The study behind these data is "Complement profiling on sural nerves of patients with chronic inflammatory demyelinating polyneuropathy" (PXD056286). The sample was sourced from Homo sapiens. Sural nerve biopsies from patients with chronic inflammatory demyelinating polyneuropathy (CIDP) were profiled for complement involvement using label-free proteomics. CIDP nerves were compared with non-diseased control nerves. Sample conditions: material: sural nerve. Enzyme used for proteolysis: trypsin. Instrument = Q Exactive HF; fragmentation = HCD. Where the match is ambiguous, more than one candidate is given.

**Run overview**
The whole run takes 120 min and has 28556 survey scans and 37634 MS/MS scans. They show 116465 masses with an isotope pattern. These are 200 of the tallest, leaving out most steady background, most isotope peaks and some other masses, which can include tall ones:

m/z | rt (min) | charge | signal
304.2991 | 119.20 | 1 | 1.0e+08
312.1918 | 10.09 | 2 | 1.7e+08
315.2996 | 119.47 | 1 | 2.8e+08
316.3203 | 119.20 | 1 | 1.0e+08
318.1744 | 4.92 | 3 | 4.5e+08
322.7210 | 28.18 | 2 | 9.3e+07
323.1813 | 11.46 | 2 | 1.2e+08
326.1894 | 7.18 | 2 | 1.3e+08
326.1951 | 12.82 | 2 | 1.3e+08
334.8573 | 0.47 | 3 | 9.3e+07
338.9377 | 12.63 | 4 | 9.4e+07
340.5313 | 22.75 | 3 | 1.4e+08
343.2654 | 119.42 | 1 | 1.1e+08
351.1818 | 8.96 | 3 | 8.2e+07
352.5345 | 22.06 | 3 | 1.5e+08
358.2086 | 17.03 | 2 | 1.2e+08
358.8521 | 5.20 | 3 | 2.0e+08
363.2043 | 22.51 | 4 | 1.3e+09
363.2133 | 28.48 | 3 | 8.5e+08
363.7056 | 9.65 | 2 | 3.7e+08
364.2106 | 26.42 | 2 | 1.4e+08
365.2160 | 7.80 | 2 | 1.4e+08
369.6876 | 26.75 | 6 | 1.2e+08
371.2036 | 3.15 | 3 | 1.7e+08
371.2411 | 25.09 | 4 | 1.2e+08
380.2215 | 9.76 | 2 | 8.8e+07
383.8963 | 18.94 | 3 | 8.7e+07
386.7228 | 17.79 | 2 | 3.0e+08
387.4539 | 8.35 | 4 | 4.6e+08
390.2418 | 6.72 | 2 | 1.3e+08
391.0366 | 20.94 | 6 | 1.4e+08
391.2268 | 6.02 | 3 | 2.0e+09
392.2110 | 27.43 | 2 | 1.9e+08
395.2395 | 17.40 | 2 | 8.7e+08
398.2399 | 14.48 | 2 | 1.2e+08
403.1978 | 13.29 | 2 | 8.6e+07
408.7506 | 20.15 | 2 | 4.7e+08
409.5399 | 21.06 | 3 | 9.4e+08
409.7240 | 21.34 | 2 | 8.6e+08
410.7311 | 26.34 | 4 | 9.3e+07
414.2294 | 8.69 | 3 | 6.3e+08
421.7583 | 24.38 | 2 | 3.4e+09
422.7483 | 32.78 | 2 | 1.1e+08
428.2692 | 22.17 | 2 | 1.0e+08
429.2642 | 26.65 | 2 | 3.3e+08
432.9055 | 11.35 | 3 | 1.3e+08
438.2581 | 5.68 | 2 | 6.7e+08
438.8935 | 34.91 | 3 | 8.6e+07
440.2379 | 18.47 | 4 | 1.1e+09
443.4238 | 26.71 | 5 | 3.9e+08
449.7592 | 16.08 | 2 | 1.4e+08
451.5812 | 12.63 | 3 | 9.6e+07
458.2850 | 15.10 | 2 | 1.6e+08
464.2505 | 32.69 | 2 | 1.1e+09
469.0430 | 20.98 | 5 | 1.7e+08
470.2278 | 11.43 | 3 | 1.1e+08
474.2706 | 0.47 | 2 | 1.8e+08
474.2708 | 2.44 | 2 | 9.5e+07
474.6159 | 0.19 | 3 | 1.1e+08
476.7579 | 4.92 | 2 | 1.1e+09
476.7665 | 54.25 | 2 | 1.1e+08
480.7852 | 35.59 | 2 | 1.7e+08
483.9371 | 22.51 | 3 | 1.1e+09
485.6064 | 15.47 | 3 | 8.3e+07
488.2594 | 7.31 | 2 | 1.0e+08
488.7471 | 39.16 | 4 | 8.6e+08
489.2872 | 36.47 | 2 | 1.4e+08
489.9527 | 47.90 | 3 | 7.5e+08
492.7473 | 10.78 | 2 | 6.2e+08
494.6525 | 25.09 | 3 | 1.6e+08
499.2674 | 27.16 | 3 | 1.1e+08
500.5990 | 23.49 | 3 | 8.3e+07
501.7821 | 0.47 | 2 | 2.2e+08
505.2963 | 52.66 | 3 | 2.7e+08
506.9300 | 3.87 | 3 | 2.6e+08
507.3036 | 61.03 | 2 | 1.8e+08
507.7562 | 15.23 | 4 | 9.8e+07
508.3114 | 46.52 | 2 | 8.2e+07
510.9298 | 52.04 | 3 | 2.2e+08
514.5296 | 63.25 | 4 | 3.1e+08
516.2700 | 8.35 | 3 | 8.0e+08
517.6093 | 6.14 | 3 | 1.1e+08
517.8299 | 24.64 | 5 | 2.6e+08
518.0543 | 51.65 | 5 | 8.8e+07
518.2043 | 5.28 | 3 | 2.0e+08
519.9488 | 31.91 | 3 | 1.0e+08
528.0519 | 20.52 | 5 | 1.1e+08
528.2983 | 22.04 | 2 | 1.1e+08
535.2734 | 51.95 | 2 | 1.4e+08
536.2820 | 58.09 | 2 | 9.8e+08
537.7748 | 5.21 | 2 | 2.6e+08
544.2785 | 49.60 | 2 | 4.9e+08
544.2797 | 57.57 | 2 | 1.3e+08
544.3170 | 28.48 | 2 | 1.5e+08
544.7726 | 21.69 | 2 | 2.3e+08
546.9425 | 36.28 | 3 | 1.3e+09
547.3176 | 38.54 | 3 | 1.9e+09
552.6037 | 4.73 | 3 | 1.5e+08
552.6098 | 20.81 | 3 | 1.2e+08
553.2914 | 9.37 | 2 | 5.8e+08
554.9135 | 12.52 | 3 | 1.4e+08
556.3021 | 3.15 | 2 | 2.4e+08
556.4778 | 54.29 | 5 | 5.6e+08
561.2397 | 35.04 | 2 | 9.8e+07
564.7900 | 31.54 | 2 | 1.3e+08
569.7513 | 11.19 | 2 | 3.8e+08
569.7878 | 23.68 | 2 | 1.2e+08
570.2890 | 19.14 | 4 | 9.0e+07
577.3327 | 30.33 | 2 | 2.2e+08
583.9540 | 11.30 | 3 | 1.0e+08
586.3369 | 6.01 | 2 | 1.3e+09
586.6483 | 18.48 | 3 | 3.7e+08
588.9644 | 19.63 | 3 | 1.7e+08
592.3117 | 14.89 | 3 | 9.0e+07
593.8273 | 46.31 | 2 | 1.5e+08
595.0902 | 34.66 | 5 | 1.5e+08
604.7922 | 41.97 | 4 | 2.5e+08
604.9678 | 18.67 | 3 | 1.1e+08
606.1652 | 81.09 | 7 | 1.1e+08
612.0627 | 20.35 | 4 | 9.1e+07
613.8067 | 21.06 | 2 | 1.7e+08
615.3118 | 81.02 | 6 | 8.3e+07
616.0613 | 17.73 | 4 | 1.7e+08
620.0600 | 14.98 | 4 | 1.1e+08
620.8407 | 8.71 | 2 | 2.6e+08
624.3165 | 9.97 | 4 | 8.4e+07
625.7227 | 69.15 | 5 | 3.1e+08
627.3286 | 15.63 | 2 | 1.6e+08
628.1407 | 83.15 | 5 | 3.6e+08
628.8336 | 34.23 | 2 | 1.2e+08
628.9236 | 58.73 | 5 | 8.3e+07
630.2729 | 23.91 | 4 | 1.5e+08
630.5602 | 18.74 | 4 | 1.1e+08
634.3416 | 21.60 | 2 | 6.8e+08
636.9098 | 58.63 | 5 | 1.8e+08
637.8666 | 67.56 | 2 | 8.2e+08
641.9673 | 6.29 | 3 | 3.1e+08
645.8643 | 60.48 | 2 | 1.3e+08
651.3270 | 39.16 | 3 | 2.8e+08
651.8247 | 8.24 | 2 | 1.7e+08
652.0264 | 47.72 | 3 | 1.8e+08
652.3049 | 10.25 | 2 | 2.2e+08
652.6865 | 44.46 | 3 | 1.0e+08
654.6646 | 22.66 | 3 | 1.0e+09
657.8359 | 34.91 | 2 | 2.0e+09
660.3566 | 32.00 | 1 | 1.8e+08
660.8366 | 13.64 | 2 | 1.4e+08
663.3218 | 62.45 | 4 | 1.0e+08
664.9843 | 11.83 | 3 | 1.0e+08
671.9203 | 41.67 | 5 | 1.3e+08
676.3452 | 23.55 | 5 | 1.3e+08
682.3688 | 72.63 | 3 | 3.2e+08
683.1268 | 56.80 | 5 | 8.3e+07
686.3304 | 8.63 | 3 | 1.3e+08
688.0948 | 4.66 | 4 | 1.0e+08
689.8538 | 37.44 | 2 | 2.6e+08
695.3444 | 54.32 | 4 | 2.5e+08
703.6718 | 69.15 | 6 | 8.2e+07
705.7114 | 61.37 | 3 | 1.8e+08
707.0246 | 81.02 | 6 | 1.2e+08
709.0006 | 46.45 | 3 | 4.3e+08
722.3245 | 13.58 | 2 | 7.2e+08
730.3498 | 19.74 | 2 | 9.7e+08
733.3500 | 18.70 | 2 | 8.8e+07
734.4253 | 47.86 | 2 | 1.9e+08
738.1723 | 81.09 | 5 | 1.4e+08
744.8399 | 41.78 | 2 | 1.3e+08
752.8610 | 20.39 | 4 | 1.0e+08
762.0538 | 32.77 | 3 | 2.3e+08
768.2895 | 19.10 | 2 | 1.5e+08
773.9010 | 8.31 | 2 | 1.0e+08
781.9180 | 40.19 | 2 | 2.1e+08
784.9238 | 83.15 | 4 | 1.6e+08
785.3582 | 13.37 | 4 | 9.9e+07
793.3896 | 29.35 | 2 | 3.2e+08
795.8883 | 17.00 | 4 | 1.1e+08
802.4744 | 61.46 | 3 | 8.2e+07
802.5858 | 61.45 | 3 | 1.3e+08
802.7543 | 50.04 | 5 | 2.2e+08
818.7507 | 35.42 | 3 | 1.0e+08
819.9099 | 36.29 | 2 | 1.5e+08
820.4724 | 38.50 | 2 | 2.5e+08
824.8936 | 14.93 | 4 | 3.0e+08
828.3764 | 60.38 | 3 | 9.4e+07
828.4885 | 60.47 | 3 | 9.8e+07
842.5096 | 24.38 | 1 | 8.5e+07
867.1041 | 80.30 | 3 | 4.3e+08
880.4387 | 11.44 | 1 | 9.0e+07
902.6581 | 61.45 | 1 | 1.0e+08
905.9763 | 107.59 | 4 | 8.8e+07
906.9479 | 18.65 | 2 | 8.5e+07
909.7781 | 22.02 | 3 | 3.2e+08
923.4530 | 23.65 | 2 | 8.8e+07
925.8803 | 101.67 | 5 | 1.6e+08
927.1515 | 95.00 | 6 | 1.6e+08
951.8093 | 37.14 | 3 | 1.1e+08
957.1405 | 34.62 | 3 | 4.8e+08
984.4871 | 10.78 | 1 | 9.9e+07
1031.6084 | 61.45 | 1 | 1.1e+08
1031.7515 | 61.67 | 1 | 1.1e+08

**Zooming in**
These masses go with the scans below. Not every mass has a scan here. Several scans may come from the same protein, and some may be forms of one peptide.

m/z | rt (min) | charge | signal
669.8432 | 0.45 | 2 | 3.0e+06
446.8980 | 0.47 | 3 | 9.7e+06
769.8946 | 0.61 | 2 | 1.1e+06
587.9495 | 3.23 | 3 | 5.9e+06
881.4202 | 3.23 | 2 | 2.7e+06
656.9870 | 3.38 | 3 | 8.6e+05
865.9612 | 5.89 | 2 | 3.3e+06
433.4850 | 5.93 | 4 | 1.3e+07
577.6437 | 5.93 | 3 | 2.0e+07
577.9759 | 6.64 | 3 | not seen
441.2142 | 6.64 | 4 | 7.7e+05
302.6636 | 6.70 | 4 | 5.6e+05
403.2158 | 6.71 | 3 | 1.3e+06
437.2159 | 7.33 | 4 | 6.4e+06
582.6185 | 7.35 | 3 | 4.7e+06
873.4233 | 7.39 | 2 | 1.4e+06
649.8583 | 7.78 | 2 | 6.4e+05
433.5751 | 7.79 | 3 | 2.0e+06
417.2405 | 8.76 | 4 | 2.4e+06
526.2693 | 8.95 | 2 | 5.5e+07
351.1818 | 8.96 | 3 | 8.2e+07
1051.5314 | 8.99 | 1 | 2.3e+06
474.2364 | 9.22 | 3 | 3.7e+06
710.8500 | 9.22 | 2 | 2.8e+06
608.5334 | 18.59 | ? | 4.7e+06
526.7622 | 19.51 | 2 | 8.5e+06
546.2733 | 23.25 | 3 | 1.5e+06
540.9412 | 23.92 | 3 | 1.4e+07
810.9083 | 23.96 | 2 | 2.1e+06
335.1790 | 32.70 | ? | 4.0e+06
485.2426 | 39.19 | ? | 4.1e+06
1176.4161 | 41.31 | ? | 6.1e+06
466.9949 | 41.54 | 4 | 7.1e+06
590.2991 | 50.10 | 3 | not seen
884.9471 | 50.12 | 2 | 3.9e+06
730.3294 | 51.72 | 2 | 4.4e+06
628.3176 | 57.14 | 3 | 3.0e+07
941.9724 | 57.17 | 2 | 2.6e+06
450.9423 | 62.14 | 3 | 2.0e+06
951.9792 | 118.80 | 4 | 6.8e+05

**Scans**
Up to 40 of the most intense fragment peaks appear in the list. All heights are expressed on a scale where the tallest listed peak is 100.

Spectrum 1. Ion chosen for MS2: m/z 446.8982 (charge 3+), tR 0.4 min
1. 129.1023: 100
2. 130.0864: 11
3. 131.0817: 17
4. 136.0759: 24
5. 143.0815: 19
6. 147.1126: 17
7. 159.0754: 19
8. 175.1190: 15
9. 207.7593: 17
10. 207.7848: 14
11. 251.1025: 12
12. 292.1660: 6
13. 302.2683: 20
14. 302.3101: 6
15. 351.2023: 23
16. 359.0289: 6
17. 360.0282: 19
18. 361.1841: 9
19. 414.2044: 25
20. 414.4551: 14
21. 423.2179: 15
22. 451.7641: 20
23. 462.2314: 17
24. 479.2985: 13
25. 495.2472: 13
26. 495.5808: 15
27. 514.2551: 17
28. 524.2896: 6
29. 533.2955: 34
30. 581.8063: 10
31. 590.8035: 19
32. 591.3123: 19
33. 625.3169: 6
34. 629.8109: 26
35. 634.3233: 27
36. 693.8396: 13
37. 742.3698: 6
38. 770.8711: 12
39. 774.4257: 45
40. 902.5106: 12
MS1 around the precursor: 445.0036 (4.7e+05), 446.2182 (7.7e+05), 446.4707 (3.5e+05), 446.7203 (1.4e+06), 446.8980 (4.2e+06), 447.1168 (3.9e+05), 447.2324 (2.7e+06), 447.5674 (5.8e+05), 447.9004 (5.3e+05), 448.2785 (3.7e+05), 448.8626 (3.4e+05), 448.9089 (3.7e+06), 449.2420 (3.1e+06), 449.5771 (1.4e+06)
Annotation: 129.1023 y1-H2O; 774.4257 y7; 533.2955 y9++; 634.3233 y11++; 136.0759 immonium Y; 351.2023 y3; 451.7641 y8++; 590.8035 y10++; 159.0754 b2; 147.1126 y1; 514.2551 b10-H2O++; 131.0817 a2; 423.2179 y11+++; 479.2985 y4; 902.5106 y8; 130.0864 y1-NH3; 581.8063 y10-H2O++; 524.2896 y9-H2O++; 292.1660 internal-YK; 625.3169 y11-H2O++
Peptide matches: {"ASDYKSAHKGFK": "near certain, 99%"}

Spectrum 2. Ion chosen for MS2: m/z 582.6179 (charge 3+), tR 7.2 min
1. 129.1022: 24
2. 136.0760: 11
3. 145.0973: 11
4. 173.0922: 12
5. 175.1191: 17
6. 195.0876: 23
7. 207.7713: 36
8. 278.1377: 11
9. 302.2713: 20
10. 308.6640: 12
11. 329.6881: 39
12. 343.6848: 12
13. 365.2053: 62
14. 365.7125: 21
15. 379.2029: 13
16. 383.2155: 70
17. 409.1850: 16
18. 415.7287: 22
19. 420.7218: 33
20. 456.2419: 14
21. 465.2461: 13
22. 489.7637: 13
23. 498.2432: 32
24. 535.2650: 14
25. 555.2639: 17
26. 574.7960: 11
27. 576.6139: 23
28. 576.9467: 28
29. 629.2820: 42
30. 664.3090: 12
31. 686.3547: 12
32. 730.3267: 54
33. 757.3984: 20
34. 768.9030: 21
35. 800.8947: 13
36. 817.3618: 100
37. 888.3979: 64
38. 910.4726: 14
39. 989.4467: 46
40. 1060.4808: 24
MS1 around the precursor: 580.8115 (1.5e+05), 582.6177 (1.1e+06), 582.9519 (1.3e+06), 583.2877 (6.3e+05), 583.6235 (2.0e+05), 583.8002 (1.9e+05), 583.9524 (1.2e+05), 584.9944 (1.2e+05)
Annotation: 817.3618 y7; 383.2155 y3; 888.3979 y8; 365.2053 y3-H2O; 730.3267 y6; 989.4467 y9; 629.2820 y5; 420.7218 b8-H2O++; 498.2432 y4; 576.9467 precursor-NH3+++; 1060.4808 y10; 576.6139 precursor-H2O+++; 195.0876 b2; 757.3984 b7; 175.1191 y1; 555.2639 b5-H2O; 409.1850 y7++; 456.2419 b9-H2O++; 465.2461 b9++; 379.2029 b7++; 343.6848 b6++; 686.3547 b6; 173.0922 internal-AT; 145.0973 internal-AT-CO; 136.0760 immonium Y; 278.1377 b5-H2O++
Peptide matches: {"HGSKYLATASTMDHAR": "near certain, 99%"}

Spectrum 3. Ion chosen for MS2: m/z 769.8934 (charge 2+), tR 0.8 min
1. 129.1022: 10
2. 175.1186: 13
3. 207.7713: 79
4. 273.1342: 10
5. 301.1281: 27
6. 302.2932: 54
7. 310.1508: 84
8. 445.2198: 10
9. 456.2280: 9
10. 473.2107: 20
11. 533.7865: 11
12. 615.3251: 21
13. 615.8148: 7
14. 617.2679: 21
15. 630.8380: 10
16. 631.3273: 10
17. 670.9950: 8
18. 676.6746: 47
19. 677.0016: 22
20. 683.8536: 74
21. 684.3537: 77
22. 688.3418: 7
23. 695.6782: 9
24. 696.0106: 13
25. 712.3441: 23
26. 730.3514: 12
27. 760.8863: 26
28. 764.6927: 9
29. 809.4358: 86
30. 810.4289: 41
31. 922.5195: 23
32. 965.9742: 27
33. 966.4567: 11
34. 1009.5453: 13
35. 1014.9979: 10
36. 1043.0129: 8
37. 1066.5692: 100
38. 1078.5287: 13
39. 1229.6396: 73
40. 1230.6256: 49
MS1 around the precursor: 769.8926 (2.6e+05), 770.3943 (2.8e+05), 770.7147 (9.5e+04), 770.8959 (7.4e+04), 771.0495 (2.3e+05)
Annotation: 1066.5692 y10; 809.4358 y7; 310.1508 b3; 684.3537 y12++ isotope; 683.8536 y12++; 1229.6396 y11; 301.1281 internal-HY; 760.8863 precursor-H2O++; 712.3441 b7-H2O; 922.5195 y8; 617.2679 b6; 615.3251 y11++; 473.2107 b4; 1009.5453 y9; 175.1186 y1; 730.3514 b7; 533.7865 y10++; 273.1342 internal-HY-CO; 445.2198 a4; 456.2280 y4
Peptide matches: {"TAHYGSLPQKSHGR": "near certain, 99%"}

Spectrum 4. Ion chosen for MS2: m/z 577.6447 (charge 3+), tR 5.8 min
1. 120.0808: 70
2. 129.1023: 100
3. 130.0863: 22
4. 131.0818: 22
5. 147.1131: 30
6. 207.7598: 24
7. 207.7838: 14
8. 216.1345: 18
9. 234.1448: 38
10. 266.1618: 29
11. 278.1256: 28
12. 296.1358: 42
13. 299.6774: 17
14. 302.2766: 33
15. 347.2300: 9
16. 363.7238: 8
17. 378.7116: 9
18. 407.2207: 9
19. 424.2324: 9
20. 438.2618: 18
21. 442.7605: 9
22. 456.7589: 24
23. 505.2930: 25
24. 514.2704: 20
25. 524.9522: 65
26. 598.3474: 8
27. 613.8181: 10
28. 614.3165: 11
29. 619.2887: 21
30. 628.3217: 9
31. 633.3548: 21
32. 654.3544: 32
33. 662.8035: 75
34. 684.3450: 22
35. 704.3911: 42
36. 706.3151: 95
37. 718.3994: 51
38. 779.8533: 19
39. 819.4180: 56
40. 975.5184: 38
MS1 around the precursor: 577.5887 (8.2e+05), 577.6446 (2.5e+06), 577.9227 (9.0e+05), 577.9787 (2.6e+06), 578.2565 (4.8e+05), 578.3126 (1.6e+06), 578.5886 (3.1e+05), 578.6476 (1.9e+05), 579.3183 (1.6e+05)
Annotation: 129.1023 y1-H2O; 120.0808 immonium F; 524.9522 y15+++; 819.4180 y8; 718.3994 y14++; 296.1358 b3; 704.3911 y7; 975.5184 y10; 234.1448 y2; 654.3544 y13++; 147.1131 y1; 266.1618 internal-HK; 278.1256 b3-H2O; 505.2930 y5; 456.7589 b9++; 131.0818 a2; 684.3450 b14-NH3++; 130.0863 y1-NH3; 633.3548 y6; 514.2704 b10++; 216.1345 y2-H2O; 614.3165 b12++ isotope; 613.8181 b12++; 378.7116 b7++; 424.2324 b4; 347.2300 y3; 628.3217 b6; 407.2207 b8++
Peptide matches: {"SAHKGFKGVDAQGTLSK": "near certain, 99%"}

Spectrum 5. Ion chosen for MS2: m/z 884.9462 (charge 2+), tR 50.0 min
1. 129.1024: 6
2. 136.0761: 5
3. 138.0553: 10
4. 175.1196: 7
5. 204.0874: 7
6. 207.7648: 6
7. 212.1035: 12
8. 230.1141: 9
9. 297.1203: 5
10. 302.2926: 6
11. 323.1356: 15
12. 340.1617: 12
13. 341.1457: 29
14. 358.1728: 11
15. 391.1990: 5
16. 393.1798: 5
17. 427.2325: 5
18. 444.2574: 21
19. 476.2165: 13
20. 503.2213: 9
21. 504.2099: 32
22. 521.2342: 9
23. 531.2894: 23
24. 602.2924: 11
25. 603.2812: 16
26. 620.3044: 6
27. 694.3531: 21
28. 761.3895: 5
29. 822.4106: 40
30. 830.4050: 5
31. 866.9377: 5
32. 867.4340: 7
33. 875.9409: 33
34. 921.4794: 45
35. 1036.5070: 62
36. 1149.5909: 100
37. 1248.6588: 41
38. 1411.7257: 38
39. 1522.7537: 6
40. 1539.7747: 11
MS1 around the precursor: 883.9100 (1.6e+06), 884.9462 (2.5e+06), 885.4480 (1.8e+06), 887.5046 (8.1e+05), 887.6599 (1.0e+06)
Annotation: 1149.5909 y10; 1036.5070 y9; 921.4794 y8; 1248.6588 y11; 822.4106 y7; 1411.7257 y12; 875.9409 precursor-H2O++; 504.2099 b4-NH3; 341.1457 b3-NH3; 531.2894 y5; 694.3531 y6; 444.2574 y4; 603.2812 b5-NH3; 476.2165 internal-QYSP; 212.1035 b2-H2O; 340.1617 b3-H2O; 602.2924 b5-H2O; 1539.7747 y13; 358.1728 b3; 521.2342 b4; 230.1141 b2; 503.2213 b4-H2O; 175.1196 y1; 620.3044 b5; 1522.7537 y13-NH3; 391.1990 internal-QYV; 830.4050 b7-H2O; 393.1798 internal-TQY; 136.0761 immonium Y; 761.3895 y13-H2O++; 427.2325 y4-NH3
Peptide matches: {"QTQYVLDVQYSPTAR": "near certain, 99%"}

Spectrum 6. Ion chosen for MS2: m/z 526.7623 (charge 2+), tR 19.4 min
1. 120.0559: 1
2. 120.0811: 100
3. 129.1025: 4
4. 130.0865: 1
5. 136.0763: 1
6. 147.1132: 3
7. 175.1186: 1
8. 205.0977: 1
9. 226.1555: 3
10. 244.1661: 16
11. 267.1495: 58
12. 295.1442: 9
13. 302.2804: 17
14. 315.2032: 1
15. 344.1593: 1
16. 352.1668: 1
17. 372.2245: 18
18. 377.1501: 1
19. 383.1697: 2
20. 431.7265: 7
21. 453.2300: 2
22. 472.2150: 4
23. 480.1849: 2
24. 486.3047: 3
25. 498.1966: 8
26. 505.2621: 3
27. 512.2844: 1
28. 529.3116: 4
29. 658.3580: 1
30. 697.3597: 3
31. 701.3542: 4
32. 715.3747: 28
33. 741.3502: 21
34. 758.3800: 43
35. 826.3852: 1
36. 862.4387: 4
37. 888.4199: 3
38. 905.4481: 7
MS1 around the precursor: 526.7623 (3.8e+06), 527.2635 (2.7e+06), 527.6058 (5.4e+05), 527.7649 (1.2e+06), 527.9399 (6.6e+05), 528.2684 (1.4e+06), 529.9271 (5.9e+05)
Annotation: 120.0811 immonium F; 267.1495 a2; 758.3800 y8; 741.3502 y8-NH3; 372.2245 y4; 244.1661 y2; 295.1442 b2; 905.4481 y9; 129.1025 y1-H2O; 529.3116 y5; 701.3542 y7; 888.4199 y9-NH3; 226.1555 y2-H2O; 147.1132 y1; 453.2300 y9++; 352.1668 b3; 130.0865 y1-NH3; 315.2032 y3; 205.0977 internal-FG; 512.2844 y5-NH3
Peptide matches: {"FFGGDR[+0.9840]GAPK": "very likely, 90%"}

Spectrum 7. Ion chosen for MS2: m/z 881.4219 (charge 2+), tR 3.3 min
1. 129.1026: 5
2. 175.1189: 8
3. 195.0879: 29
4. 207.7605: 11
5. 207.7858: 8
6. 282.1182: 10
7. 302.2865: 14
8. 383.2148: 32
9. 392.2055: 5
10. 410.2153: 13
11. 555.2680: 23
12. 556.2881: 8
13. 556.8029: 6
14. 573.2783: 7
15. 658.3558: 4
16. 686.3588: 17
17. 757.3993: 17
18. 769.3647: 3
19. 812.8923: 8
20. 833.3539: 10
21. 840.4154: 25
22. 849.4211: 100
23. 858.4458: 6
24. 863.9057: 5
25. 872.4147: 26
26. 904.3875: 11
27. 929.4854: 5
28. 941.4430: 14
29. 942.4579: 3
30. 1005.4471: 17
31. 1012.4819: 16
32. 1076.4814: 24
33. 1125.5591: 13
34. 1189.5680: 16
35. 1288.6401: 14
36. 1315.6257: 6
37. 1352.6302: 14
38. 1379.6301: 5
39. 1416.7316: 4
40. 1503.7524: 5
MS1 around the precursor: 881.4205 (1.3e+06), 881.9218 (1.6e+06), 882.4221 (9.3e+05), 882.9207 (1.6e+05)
Against scan 2, this peptide measures about 16.00 Da heavier. The peaks in common include that scan's b2, b6, b7, y1 and y3. Moved by the same mass: scan 2's y7 to 833.3539, y8 to 904.3875, y9 to 1005.4471, y10 to 1076.4814.
Annotation: 849.4211 precursor-CH4SO++; 383.2148 y3; 195.0879 b2; 872.4147 precursor-H2O++; 1076.4814 y10; 555.2680 b5-H2O; 1005.4471 y9; 757.3993 b7; 686.3588 b6; 1012.4819 y10-CH4SO; 1189.5680 y11; 1352.6302 y12; 941.4430 y9-CH4SO; 1125.5591 y11-CH4SO; 410.2153 b4; 904.3875 y8; 833.3539 y7; 282.1182 b3; 175.1189 y1; 812.8923 y15++; 573.2783 b5; 858.4458 b8; 1315.6257 b13-CH4SO; 1503.7524 y14-CH4SO; 1379.6301 b13; 392.2055 b4-H2O; 929.4854 b9; 1416.7316 y13-CH4SO; 769.3647 y7-CH4SO
Peptide matches: {"HGSKYLATASTM[+15.9949]DHAR": "near certain, 99%"}

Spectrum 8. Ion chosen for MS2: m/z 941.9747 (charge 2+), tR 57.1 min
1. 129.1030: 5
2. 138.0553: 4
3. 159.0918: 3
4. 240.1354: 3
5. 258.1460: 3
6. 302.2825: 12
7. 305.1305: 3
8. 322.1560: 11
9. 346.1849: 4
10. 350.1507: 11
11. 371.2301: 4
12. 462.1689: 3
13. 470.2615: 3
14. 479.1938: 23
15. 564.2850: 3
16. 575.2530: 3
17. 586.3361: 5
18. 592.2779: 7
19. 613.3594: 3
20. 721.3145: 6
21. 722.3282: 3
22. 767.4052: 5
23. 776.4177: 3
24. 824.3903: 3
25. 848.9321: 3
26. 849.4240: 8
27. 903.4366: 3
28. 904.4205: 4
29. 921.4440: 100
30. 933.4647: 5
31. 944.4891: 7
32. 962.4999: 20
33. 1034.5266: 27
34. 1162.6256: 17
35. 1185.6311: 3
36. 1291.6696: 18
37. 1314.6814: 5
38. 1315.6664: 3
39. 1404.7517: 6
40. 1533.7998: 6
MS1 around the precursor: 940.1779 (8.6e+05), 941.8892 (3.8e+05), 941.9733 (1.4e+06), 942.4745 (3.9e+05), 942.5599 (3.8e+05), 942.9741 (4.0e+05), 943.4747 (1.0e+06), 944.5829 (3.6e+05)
Annotation: 921.4440 y8; 1034.5266 y9; 479.1938 b3; 962.4999 b7; 1291.6696 y11; 1162.6256 y10; 322.1560 a2; 350.1507 b2; 849.4240 b6; 944.4891 b7-H2O; 592.2779 b4; 1533.7998 y13; 1404.7517 y12; 721.3145 b5; 933.4647 precursor-NH3++; 767.4052 y13++; 346.1849 y3; 371.2301 internal-IEK; 904.4205 y8-NH3; 159.0918 immonium W; 824.3903 y7; 258.1460 internal-EK; 240.1354 internal-EK-H2O; 848.9321 y14++; 903.4366 y8-H2O; 564.2850 a4
Peptide matches: {"WYEIEKIPTTFENGR": "near certain, 99%"}

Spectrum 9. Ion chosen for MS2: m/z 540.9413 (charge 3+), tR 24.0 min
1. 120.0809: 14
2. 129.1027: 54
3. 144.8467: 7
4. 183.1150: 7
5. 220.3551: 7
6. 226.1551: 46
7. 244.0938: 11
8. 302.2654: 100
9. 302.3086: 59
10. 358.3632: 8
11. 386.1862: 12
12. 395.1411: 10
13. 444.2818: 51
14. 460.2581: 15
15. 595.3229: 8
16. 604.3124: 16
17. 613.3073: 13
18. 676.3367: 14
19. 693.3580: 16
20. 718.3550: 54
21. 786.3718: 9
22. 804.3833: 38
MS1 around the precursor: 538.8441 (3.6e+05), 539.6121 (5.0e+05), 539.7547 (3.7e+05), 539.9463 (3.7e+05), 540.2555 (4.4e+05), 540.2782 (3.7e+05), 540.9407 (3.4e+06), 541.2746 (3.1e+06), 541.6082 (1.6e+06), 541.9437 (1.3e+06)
Annotation: 718.3550 y6; 444.2818 y4; 604.3124 y5; 460.2581 b4; 676.3367 b6; 386.1862 internal-C[+57.0215]PK
Peptide matches: {"KMTVTDQVNC[+57.0215]PKLS": "very likely, 90%"}

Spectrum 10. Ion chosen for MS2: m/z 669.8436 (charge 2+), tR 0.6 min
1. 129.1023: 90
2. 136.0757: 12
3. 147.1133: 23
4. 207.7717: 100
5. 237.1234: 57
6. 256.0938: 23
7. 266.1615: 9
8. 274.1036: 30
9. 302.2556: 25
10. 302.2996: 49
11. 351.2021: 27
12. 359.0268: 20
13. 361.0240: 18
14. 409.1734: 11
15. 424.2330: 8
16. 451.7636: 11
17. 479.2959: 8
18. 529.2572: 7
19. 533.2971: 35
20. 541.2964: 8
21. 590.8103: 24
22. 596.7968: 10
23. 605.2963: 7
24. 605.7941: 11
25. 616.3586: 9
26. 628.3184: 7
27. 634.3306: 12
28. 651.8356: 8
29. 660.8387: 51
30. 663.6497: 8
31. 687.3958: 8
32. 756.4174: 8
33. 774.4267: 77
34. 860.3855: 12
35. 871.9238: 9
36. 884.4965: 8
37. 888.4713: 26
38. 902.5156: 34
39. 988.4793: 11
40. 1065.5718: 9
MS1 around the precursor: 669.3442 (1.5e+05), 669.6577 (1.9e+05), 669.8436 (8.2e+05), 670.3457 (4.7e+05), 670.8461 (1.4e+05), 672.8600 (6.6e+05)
The same neutral mass as scan 1, at another charge and at about the same time. The peaks in common include scan 1's y3, y4, y7, y8, y8++, y9++, y10++ and y11++.
Annotation: 129.1023 y1-H2O; 774.4267 y7; 660.8387 precursor-H2O++; 533.2971 y9++; 902.5156 y8; 274.1036 b3; 351.2021 y3; 590.8103 y10++; 147.1133 y1; 256.0938 b3-H2O; 136.0757 immonium Y; 634.3306 y11++; 860.3855 b8; 988.4793 b9; 451.7636 y8++; 596.7968 b11++; 616.3586 y5; 1065.5718 y9; 266.1615 internal-HK; 687.3958 y6; 479.2959 y4; 424.2330 internal-KSAH; 756.4174 y7-H2O; 884.4965 y8-H2O
Peptide matches: {"ASDYKSAHKGFK": "near certain, 99%"}

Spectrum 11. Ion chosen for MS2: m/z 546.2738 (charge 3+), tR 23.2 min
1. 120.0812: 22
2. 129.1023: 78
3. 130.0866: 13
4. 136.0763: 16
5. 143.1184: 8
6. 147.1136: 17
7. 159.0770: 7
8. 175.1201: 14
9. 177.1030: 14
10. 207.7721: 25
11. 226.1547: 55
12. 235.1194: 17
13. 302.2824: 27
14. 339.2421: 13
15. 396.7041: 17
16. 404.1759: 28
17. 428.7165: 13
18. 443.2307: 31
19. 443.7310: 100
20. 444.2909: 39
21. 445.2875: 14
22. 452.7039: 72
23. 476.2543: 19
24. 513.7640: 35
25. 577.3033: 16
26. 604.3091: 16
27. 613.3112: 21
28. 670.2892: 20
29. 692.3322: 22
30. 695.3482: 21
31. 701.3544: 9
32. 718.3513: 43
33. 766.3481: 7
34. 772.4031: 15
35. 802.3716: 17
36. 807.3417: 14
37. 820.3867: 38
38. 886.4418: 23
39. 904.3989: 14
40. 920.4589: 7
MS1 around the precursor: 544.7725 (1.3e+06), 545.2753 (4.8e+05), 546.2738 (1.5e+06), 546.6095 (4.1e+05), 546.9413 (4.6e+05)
Against scan 9, the neutral mass is about 16.00 Da heavier. The peaks in common include scan 9's y5 and y6. Moved by the same mass: that scan's b4 to 476.2543, b6 to 692.3322.
Annotation: 718.3513 y6; 820.3867 b7; 692.3322 b6; 476.2543 b4; 802.3716 b7-H2O; 604.3091 y5; 577.3033 b5
Peptide matches: {"KM[+15.9949]TVTDQVNC[+57.0215]PKLS": "very likely, 90%"}

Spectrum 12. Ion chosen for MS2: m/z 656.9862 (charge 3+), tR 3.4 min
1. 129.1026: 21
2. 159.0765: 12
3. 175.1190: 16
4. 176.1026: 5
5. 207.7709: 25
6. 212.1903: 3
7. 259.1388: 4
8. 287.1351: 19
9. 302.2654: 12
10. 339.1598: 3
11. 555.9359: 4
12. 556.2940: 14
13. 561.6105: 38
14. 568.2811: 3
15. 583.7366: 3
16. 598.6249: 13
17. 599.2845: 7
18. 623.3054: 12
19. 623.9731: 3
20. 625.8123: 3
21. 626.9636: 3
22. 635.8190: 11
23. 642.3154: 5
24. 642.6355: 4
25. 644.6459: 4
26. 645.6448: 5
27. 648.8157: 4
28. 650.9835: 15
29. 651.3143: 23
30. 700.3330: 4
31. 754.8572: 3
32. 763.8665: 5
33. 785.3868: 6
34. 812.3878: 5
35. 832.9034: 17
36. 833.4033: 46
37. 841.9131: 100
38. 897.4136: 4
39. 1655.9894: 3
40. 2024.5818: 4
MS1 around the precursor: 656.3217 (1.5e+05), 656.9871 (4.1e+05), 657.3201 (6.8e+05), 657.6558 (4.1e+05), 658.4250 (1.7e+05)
Annotation: 841.9131 y16++; 833.4033 b17++; 561.6105 y16+++; 651.3143 precursor-NH3+++; 287.1351 b3; 832.9034 y16-H2O++; 175.1190 y1; 650.9835 precursor-H2O+++; 159.0765 b2; 623.3054 y18+++; 635.8190 y12++; 785.3868 y15++; 700.3330 y13++; 259.1388 a3; 568.2811 internal-PP[+15.9949]GSRG
Peptide matches: {"TGQP[+15.9949]GLEGERGPP[+15.9949]GSRGER": "long shot, 35%"}

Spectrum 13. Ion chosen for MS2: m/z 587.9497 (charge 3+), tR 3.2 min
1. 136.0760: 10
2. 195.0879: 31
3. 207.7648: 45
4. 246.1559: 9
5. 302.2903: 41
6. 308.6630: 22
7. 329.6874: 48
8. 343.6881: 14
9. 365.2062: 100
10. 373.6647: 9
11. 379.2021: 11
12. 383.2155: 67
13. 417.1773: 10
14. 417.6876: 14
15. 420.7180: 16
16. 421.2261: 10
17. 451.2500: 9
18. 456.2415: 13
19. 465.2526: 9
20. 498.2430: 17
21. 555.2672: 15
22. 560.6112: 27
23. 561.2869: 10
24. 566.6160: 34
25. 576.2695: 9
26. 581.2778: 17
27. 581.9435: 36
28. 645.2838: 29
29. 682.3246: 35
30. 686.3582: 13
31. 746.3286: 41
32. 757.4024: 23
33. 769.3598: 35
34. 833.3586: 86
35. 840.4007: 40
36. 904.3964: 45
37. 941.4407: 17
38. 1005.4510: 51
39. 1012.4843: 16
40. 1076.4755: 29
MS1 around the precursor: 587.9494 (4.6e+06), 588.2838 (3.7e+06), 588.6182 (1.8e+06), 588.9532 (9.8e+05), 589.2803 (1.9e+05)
The same neutral mass as scan 7, at another charge and at about the same time. Recurring here: that scan's b2, b6, b7, y3, y7, y8, y9 and y10.
Annotation: 365.2062 y3-H2O; 833.3586 y7; 383.2155 y3; 1005.4510 y9; 904.3964 y8; 746.3286 y6; 840.4007 y8-CH4SO; 581.9435 precursor-H2O+++; 769.3598 y7-CH4SO; 682.3246 y6-CH4SO; 566.6160 precursor-CH4SO+++; 195.0879 b2; 645.2838 y5; 1076.4755 y10; 757.4024 b7; 498.2430 y4; 581.2778 y5-CH4SO; 941.4407 y9-CH4SO; 1012.4843 y10-CH4SO; 420.7180 b8-H2O++; 555.2672 b5-H2O; 343.6881 b6++; 686.3582 b6; 456.2415 b9-H2O++; 379.2021 b7++; 417.1773 y7++; 136.0760 immonium Y; 373.6647 y6++; 465.2526 b9++; 246.1559 y2
Peptide matches: {"HGSKYLATASTM[+15.9949]DHAR": "near certain, 99%"}

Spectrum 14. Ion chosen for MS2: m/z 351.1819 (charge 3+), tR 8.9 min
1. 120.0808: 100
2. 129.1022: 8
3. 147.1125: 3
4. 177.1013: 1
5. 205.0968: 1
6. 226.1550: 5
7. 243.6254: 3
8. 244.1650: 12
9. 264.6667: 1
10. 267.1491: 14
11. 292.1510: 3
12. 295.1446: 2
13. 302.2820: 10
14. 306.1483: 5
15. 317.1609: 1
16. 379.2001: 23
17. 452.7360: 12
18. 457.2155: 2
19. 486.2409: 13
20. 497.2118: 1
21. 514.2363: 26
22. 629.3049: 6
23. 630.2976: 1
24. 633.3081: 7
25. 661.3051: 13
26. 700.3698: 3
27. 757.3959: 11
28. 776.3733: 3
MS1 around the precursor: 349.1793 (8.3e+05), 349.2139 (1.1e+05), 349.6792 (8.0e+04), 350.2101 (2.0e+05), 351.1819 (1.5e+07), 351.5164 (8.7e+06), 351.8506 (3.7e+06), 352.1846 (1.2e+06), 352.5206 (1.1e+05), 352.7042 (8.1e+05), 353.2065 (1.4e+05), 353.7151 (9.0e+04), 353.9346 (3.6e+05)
Compared with scan 6, the neutral mass is about 0.99 Da lighter. Recurring here: scan 6's b2, y1 and y2. Moved by the same mass, divided by the ion's charge: that scan's y7 to 700.3698, y8 to 757.3959, y9++ to 452.7360.
Annotation: 120.0808 immonium F; 379.2001 y8++; 267.1491 a2; 452.7360 y9++; 244.1650 y2; 757.3959 y8; 129.1022 y1-H2O; 226.1550 y2-H2O; 147.1125 y1; 700.3698 y7; 295.1446 b2; 264.6667 y5++; 205.0968 internal-FG; 177.1013 internal-FG-CO
Peptide matches: {"FFGGDRGAPK": "near certain, 99%"}

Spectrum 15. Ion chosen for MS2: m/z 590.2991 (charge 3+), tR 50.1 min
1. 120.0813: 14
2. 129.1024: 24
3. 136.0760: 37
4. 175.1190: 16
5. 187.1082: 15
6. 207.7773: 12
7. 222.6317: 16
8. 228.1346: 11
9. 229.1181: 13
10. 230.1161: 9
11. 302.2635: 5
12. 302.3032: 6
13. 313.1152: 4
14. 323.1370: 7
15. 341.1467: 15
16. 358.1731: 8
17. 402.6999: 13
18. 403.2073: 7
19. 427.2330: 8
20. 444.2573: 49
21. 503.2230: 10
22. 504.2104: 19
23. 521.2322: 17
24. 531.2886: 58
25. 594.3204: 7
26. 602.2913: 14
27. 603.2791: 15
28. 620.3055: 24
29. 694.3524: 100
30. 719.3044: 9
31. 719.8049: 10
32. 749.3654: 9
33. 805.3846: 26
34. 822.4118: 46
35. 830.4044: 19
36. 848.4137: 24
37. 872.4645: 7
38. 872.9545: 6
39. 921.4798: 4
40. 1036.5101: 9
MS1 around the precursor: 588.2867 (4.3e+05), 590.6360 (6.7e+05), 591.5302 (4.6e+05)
Same neutral mass as scan 5, in a different charge state and at about the same time. The peaks in common include scan 5's b5, y1, y4, y5, y6, y7, y8 and y9.
Annotation: 694.3524 y6; 531.2886 y5; 444.2573 y4; 822.4118 y7; 136.0760 immonium Y; 805.3846 y7-NH3; 620.3055 b5; 848.4137 b7; 830.4044 b7-H2O; 504.2104 b4-NH3; 521.2322 b4; 175.1190 y1; 222.6317 y4++; 603.2791 b5-NH3; 341.1467 b3-NH3; 602.2913 b5-H2O; 229.1181 internal-LD; 402.6999 y7-H2O++; 228.1346 internal-VQ; 503.2230 b4-H2O; 230.1161 b2; 1036.5101 y9; 358.1731 b3; 427.2330 y4-NH3; 921.4798 y8
Peptide matches: {"QTQYVLDVQYSPTAR": "near certain, 99%"}

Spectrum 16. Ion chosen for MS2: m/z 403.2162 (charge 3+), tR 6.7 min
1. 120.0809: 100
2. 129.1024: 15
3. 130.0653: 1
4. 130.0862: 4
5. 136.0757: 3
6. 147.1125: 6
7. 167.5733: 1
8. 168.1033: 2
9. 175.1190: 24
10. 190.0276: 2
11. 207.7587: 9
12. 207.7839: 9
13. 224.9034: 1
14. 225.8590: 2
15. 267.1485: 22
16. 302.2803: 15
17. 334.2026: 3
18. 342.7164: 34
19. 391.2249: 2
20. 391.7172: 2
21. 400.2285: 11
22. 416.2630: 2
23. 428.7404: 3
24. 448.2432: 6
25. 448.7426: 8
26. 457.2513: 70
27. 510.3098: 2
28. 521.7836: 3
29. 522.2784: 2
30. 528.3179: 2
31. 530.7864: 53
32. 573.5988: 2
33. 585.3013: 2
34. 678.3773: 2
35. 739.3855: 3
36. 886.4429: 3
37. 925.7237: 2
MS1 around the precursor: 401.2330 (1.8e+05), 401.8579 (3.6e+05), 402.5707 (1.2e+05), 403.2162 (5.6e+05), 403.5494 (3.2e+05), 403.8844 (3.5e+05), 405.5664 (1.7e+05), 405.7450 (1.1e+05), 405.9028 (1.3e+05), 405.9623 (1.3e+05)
Compared with scan 14, this peptide measures about 156.10 Da heavier. Shifted by that mass, divided by the ion's charge: scan 14's y5++ to 342.7164 (y6++ here), y8++ to 457.2513 (y9++ here), y9++ to 530.7864 (y10++ here).
Annotation: 120.0809 immonium F; 457.2513 y9++; 530.7864 y10++; 342.7164 y6++; 175.1190 y1; 267.1485 a2; 400.2285 y7++; 448.7426 y9-NH3++; 448.2432 y9-H2O++; 521.7836 y10-H2O++; 334.2026 y6-NH3++; 428.7404 y8++; 391.2249 y7-H2O++; 391.7172 y7-NH3++
Peptide matches: {"FFGGDRGAPKR": "near certain, 99%"}

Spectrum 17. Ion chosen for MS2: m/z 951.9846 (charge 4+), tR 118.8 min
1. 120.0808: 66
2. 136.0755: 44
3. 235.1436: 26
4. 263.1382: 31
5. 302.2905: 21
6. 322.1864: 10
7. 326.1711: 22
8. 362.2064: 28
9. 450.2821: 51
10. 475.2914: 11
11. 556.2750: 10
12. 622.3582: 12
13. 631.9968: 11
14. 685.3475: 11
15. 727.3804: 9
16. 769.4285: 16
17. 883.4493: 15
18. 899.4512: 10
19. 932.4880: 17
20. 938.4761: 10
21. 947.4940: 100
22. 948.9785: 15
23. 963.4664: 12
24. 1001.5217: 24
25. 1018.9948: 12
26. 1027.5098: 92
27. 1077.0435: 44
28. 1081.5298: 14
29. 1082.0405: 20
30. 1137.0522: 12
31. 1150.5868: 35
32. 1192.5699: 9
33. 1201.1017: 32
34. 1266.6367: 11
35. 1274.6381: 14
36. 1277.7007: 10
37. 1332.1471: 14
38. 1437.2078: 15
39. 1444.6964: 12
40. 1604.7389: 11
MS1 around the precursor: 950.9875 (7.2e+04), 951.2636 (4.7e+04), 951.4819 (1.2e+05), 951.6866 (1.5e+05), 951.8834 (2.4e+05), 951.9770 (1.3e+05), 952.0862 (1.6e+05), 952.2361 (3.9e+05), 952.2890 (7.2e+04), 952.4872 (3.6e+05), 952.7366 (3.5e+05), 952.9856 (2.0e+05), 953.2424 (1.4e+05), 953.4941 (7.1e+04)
Annotation: 947.4940 y16++; 1027.5098 y17++; 120.0808 immonium F; 450.2821 y3; 1077.0435 y18++; 136.0755 immonium Y; 1150.5868 y19++; 1201.1017 y20++; 263.1382 b2; 362.2064 b3; 235.1436 a2; 326.1711 internal-PLD; 932.4880 b7; 769.4285 b6; 1437.2078 y24++; 1332.1471 y22++; 1274.6381 y21++; 1018.9948 y17-NH3++; 622.3582 b5; 475.2914 b4; 685.3475 y17+++; 631.9968 y16+++; 727.3804 y12++
Peptide matches: {"YVVLFFYPLDFTFVC[+57.0215]PTEIIAFSNRAEDFRK": "near certain, 99%"}

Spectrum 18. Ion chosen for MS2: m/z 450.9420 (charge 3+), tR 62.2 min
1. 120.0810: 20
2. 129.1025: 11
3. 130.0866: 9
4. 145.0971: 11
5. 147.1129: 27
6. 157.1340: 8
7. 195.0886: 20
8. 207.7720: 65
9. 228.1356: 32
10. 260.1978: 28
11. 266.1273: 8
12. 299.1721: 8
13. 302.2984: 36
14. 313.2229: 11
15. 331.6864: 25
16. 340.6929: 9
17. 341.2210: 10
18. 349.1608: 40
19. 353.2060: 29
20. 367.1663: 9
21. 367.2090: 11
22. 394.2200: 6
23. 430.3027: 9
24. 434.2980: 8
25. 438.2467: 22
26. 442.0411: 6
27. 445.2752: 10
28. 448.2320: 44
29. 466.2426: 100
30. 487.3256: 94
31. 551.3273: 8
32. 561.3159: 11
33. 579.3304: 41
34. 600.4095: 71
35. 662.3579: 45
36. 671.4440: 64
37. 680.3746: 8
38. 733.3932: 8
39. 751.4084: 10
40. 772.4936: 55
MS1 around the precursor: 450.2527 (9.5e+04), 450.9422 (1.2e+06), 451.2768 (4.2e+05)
Annotation: 466.2426 b5; 487.3256 y5; 600.4095 y6; 671.4440 y7; 772.4936 y8; 662.3579 b7-H2O; 448.2320 b5-H2O; 579.3304 b6; 349.1608 b4-H2O; 228.1356 internal-LGG; 260.1978 y2; 147.1129 y1; 331.6864 b7-H2O++; 438.2467 a5; 195.0886 b2; 561.3159 b6-H2O; 367.2090 b8-H2O++; 129.1025 y1-H2O; 341.2210 internal-LGGI; 751.4084 b8; 340.6929 b7++; 430.3027 y4; 130.0866 y1-NH3; 299.1721 internal-ALGG; 733.3932 b8-H2O; 266.1273 b3; 680.3746 b7
Peptide matches: {"HGATVLTALGGILK": "near certain, 99%"}

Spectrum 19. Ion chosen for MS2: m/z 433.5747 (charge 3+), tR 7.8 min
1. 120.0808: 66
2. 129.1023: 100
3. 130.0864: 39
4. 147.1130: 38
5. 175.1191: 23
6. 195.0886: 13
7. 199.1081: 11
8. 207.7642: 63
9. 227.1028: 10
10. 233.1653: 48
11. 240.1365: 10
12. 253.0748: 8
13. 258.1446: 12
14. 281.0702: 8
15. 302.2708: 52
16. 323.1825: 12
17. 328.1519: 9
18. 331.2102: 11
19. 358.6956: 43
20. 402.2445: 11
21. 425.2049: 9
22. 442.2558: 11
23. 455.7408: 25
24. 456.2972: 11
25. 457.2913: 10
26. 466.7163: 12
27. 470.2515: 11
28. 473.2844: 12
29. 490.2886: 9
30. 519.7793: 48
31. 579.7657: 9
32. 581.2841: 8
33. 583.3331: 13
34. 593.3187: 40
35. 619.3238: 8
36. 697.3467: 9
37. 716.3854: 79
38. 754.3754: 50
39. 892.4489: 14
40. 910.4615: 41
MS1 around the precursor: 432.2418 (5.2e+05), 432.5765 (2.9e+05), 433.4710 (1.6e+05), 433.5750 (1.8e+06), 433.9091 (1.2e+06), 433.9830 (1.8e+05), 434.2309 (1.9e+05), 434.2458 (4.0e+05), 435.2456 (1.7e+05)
Annotation: 129.1023 y1-H2O; 716.3854 y6; 120.0808 immonium F; 519.7793 y9++; 233.1653 a2; 358.6956 y6++; 910.4615 b8; 593.3187 y10++; 130.0864 y1-NH3; 147.1130 y1; 455.7408 b8++; 892.4489 y8-H2O; 583.3331 b5; 195.0886 internal-GH; 258.1446 y2-H2O; 323.1825 internal-KGH; 470.2515 internal-FKGH; 199.1081 internal-PE-CO; 227.1028 internal-PE; 328.1519 internal-PET; 490.2886 y4; 619.3238 y5
Peptide matches: {"LFKGHPETLEK": "near certain, 99%"}

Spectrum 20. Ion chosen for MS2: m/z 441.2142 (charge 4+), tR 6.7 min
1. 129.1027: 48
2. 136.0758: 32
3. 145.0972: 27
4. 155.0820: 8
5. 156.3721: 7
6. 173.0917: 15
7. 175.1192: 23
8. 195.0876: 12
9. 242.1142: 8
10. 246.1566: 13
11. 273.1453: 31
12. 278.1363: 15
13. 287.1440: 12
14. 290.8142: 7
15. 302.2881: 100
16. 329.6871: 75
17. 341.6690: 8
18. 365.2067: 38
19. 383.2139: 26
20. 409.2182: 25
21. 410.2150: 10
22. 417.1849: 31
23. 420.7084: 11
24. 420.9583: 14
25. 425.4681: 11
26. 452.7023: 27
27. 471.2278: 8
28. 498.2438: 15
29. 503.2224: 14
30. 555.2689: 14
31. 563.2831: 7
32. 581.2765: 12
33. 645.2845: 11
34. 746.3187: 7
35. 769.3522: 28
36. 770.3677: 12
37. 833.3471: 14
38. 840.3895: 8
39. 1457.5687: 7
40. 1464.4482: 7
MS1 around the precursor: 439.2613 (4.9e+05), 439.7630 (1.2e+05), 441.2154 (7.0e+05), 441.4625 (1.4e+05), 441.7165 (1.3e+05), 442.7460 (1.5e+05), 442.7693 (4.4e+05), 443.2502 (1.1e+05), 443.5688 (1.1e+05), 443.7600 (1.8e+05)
Same neutral mass as scan 13, at another charge, but 3 min later. Shared peaks include scan 13's b2, y2, y3, y4, y5, y6, y7 and y7++.
Annotation: 365.2067 y3-H2O; 136.0758 immonium Y; 417.1849 y7++; 452.7023 y8++; 383.2139 y3; 175.1192 y1; 278.1363 b5-H2O++; 498.2438 y4; 555.2689 b5-H2O; 503.2224 y9++; 833.3471 y7; 246.1566 y2; 287.1440 b5++; 581.2765 y5-CH4SO; 195.0876 b2; 645.2845 y5; 410.2150 b4; 471.2278 y9-CH4SO++; 746.3187 y6
Peptide matches: {"HGSKYLATASTM[+15.9949]DHAR": "near certain, 99%"}

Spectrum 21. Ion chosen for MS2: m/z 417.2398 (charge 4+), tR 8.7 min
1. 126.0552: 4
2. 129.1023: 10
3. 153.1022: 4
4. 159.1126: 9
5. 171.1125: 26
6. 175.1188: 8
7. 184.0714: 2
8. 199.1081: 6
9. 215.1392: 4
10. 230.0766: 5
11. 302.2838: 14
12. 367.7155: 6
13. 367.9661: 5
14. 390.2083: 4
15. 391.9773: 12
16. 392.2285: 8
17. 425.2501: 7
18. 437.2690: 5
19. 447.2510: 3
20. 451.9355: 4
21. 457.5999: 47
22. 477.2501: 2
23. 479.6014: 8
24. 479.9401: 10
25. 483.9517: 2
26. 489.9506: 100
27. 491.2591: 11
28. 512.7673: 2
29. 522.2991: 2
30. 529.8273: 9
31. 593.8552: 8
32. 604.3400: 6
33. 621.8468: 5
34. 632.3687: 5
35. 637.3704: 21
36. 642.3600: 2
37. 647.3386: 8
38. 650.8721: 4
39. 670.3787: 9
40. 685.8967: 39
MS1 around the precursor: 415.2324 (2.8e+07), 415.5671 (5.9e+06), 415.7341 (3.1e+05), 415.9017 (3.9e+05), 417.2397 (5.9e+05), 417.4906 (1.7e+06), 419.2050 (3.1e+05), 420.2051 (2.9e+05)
Annotation: 489.9506 y14+++; 457.5999 y13+++; 685.8967 y13++; 171.1125 a2; 637.3704 y12++; 391.9773 y15++++; 529.8273 y10++; 175.1188 y1; 593.8552 y11++; 392.2285 y15++++ isotope; 425.2501 y12+++; 367.7155 y14++++; 199.1081 b2; 632.3687 y6; 367.9661 y14++++ isotope; 437.2690 y8++; 522.2991 y15+++
Peptide matches: {"TPPPSQGKGR[+28.0313]GLSLSR": "likely, 75%", "TPPPSQGK[+28.0313]GRGLSLSR": "long shot, 10%"}
The peaks do not settle the modification site.

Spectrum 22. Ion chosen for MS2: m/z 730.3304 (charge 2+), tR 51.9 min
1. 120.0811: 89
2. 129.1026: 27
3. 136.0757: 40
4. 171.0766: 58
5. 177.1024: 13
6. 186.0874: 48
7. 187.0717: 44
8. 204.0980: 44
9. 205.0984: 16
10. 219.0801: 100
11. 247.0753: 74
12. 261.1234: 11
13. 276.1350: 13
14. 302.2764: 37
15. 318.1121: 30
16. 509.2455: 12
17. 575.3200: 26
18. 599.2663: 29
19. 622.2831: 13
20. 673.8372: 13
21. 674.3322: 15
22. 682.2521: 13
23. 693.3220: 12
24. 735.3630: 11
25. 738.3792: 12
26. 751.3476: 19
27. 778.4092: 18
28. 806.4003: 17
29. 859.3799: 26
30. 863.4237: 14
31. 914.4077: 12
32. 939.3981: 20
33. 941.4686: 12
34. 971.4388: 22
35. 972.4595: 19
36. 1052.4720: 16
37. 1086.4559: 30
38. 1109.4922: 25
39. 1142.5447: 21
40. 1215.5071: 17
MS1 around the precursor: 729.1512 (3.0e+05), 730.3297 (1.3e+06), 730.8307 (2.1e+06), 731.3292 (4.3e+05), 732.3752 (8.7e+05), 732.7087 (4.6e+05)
Annotation: 219.0801 a2; 120.0811 immonium F; 247.0753 b2; 186.0874 y2-H2O; 187.0717 y2-NH3; 204.0980 y2; 136.0757 immonium Y; 318.1121 b3; 1109.4922 b10; 1142.5447 y10; 939.3981 b8; 778.4092 y7; 205.0984 internal-GF; 1052.4720 b9; 276.1350 internal-FQ; 177.1024 internal-GF-CO; 682.2521 b6; 941.4686 y8
Peptide matches: {"DMASNYKELGFQG": "near certain, 99%"}

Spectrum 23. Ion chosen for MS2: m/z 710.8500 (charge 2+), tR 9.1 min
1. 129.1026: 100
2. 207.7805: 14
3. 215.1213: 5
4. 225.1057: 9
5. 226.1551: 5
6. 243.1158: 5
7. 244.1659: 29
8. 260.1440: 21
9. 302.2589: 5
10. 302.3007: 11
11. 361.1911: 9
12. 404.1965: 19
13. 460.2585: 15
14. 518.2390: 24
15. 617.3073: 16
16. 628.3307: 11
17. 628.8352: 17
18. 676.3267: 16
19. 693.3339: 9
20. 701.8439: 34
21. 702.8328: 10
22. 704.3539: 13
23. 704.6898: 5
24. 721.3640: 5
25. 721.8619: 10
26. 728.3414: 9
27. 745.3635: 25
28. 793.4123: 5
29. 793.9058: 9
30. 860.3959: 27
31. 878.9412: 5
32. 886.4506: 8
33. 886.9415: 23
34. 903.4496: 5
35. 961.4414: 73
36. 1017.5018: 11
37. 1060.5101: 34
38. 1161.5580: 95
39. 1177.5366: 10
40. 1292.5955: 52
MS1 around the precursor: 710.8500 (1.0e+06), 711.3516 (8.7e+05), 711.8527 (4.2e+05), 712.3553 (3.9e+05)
Against scan 9, the neutral mass is about 200.12 Da lighter. The peaks in common include scan 9's b4 and b6. Moved by the same mass: that scan's y4 to 244.1659 (y2 here), y5 to 404.1965 (y3 here), y6 to 518.2390 (y4 here).
Annotation: 129.1026 y1-H2O; 1161.5580 y10; 961.4414 y8; 1292.5955 y11; 1060.5101 y9; 701.8439 precursor-H2O++; 244.1659 y2; 860.3959 y7; 745.3635 y6; 518.2390 y4; 260.1440 b2; 404.1965 y3; 676.3267 b6; 617.3073 y5; 460.2585 b4; 1017.5018 b9; 1177.5366 b10; 728.3414 y6-NH3; 361.1911 b3; 226.1551 y2-H2O; 243.1158 b2-NH3
Peptide matches: {"KMTVTDQVNC[+57.0215]PK": "near certain, 99%"}

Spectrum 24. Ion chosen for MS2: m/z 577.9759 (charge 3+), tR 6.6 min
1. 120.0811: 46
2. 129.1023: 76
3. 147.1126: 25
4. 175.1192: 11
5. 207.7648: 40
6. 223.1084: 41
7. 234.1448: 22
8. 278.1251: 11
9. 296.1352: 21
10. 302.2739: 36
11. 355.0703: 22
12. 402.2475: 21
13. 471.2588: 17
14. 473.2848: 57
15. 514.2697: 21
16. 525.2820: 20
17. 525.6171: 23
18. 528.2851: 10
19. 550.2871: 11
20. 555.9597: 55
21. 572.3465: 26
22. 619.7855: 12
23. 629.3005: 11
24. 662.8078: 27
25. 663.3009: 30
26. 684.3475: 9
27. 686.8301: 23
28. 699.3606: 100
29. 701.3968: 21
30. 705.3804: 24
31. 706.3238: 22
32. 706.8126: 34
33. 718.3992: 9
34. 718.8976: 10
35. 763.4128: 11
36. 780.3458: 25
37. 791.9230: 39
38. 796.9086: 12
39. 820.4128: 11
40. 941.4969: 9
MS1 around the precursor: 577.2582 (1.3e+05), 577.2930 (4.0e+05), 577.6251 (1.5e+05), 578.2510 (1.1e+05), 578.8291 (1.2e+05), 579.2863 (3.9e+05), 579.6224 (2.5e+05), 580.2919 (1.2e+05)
Relative to scan 4, this peptide measures about 0.99 Da heavier. The peaks in common include scan 4's b3, b10++, y1 and y2. Moved by the same mass, divided by the ion's charge: that scan's y7 to 705.3804, y8 to 820.4128, y14++ to 718.8976, y15+++ to 525.2820.
Annotation: 129.1023 y1-H2O; 120.0811 immonium F; 147.1126 y1; 705.3804 y7; 525.6171 y15+++ isotope; 234.1448 y2; 296.1352 b3; 514.2697 b10++; 525.2820 y15+++; 820.4128 y8; 278.1251 b3-H2O; 718.8976 y14++
Peptide matches: {"SAHKGFKGVDAQ[+0.9840]GTLSK": "toss-up, 60%", "SAHKGFKGVDAQGTLSK via the M+1 peak": "long shot, 10%"}
A deamidated peptide is hard to tell from a heavier isotope of the unmodified one.

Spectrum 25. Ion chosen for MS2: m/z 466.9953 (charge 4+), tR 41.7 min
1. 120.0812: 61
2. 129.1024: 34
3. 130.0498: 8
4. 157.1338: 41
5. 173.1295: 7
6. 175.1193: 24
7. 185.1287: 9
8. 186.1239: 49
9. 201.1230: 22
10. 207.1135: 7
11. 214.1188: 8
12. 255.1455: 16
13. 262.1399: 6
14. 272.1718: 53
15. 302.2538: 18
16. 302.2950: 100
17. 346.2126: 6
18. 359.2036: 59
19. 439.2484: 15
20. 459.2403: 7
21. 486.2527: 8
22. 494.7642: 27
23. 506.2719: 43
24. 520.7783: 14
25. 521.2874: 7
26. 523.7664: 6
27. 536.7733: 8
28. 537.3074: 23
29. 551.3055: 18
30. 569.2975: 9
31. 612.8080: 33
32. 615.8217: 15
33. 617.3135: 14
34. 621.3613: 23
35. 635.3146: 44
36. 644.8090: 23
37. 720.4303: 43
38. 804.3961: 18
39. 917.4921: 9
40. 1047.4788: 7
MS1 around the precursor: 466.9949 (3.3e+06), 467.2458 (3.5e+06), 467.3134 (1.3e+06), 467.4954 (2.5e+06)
Annotation: 120.0812 immonium F; 359.2036 y3; 272.1718 y2; 635.3146 y5; 506.2719 y4; 157.1338 a2; 494.7642 b8++; 175.1193 y1; 551.3055 b9++; 255.1455 y2-NH3; 615.8217 b10++; 185.1287 b2; 486.2527 b8-NH3++
Peptide matches: {"ALKDERFQLEEFSPR": "near certain, 99%"}

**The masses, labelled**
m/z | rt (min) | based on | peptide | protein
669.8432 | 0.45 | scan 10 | ASDYKSAHKGFK | MBP
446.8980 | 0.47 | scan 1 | ASDYKSAHKGFK | MBP
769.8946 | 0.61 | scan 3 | TAHYGSLPQKSHGR | MBP
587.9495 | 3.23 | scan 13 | HGSKYLATASTM[+15.9949]DHAR | MBP
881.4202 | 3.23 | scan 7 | HGSKYLATASTM[+15.9949]DHAR | MBP
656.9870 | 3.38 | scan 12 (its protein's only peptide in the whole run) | TGQP[+15.9949]GLEGERGPP[+15.9949]GSRGER (only a guess) | COL5A3, if the peptide is right (rests on one peptide)
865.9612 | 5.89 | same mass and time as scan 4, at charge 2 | SAHKGFKGVDAQGTLSK | MBP
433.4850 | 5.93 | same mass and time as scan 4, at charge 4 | SAHKGFKGVDAQGTLSK | MBP
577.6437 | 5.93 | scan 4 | SAHKGFKGVDAQGTLSK | MBP
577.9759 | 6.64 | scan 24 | SAHKGFKGVDAQ[+0.9840]GTLSK (uncertain) | MBP, if the peptide is right
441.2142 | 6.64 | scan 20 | HGSKYLATASTM[+15.9949]DHAR | MBP
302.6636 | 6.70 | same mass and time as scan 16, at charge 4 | FFGGDRGAPKR | MBP
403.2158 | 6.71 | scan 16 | FFGGDRGAPKR | MBP
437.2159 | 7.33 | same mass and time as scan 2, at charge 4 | HGSKYLATASTMDHAR | MBP
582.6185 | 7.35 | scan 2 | HGSKYLATASTMDHAR | MBP
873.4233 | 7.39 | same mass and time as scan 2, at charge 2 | HGSKYLATASTMDHAR | MBP
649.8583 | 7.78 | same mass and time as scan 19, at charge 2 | LFKGHPETLEK | MB
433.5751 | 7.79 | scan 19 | LFKGHPETLEK | MB
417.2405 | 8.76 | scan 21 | TPPPSQGKGR[+28.0313]GLSLSR (site uncertain) | MBP
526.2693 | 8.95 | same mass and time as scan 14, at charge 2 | FFGGDRGAPK | MBP
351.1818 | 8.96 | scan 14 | FFGGDRGAPK | MBP
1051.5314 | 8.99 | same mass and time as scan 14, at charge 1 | FFGGDRGAPK | MBP
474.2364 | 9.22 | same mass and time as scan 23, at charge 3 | KMTVTDQVNC[+57.0215]PK | APOD
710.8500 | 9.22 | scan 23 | KMTVTDQVNC[+57.0215]PK | APOD
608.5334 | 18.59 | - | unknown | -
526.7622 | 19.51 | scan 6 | FFGGDR[+0.9840]GAPK | MBP
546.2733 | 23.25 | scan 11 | KM[+15.9949]TVTDQVNC[+57.0215]PKLS | APOD
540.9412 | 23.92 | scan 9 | KMTVTDQVNC[+57.0215]PKLS | APOD
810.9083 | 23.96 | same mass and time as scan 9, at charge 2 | KMTVTDQVNC[+57.0215]PKLS | APOD
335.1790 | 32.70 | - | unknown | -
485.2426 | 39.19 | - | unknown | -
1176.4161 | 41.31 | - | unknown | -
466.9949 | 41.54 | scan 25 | ALKDERFQLEEFSPR | CADM4
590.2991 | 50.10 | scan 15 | QTQYVLDVQYSPTAR | CADM4
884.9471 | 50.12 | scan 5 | QTQYVLDVQYSPTAR | CADM4
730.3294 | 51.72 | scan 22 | DMASNYKELGFQG | MB
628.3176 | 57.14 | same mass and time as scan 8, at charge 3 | WYEIEKIPTTFENGR | APOD
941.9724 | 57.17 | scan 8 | WYEIEKIPTTFENGR | APOD
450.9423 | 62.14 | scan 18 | HGATVLTALGGILK | MB
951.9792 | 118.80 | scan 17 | YVVLFFYPLDFTFVC[+57.0215]PTEIIAFSNRAEDFRK | PRDX2

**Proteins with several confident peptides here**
- Scans 1, 2, 3, 4, 6, 7, 10, 13, 14, 16, 20 and 21: 7 peptides of Myelin basic protein (MBP, P02686). These scans cover residues 144-159, 178-188, 200-213, 232-247 and 265-286 of its 304 residues. Scan 24 may belong here too.
- Scans 5, 15 and 25: 2 peptides of Cell adhesion molecule 4 (CADM4, Q8NFZ8). These scans cover residues 71-85 and 213-227 of its 388 residues.
- Scans 8, 9, 11 and 23: 3 peptides of Apolipoprotein D (APOD, P05090). These scans cover residues 46-60 and 176-189 of its 189 residues.
- Scans 18, 19 and 22: 3 peptides of Myoglobin (MB, P02144). These scans cover residues 33-43, 65-78 and 142-154 of its 154 residues.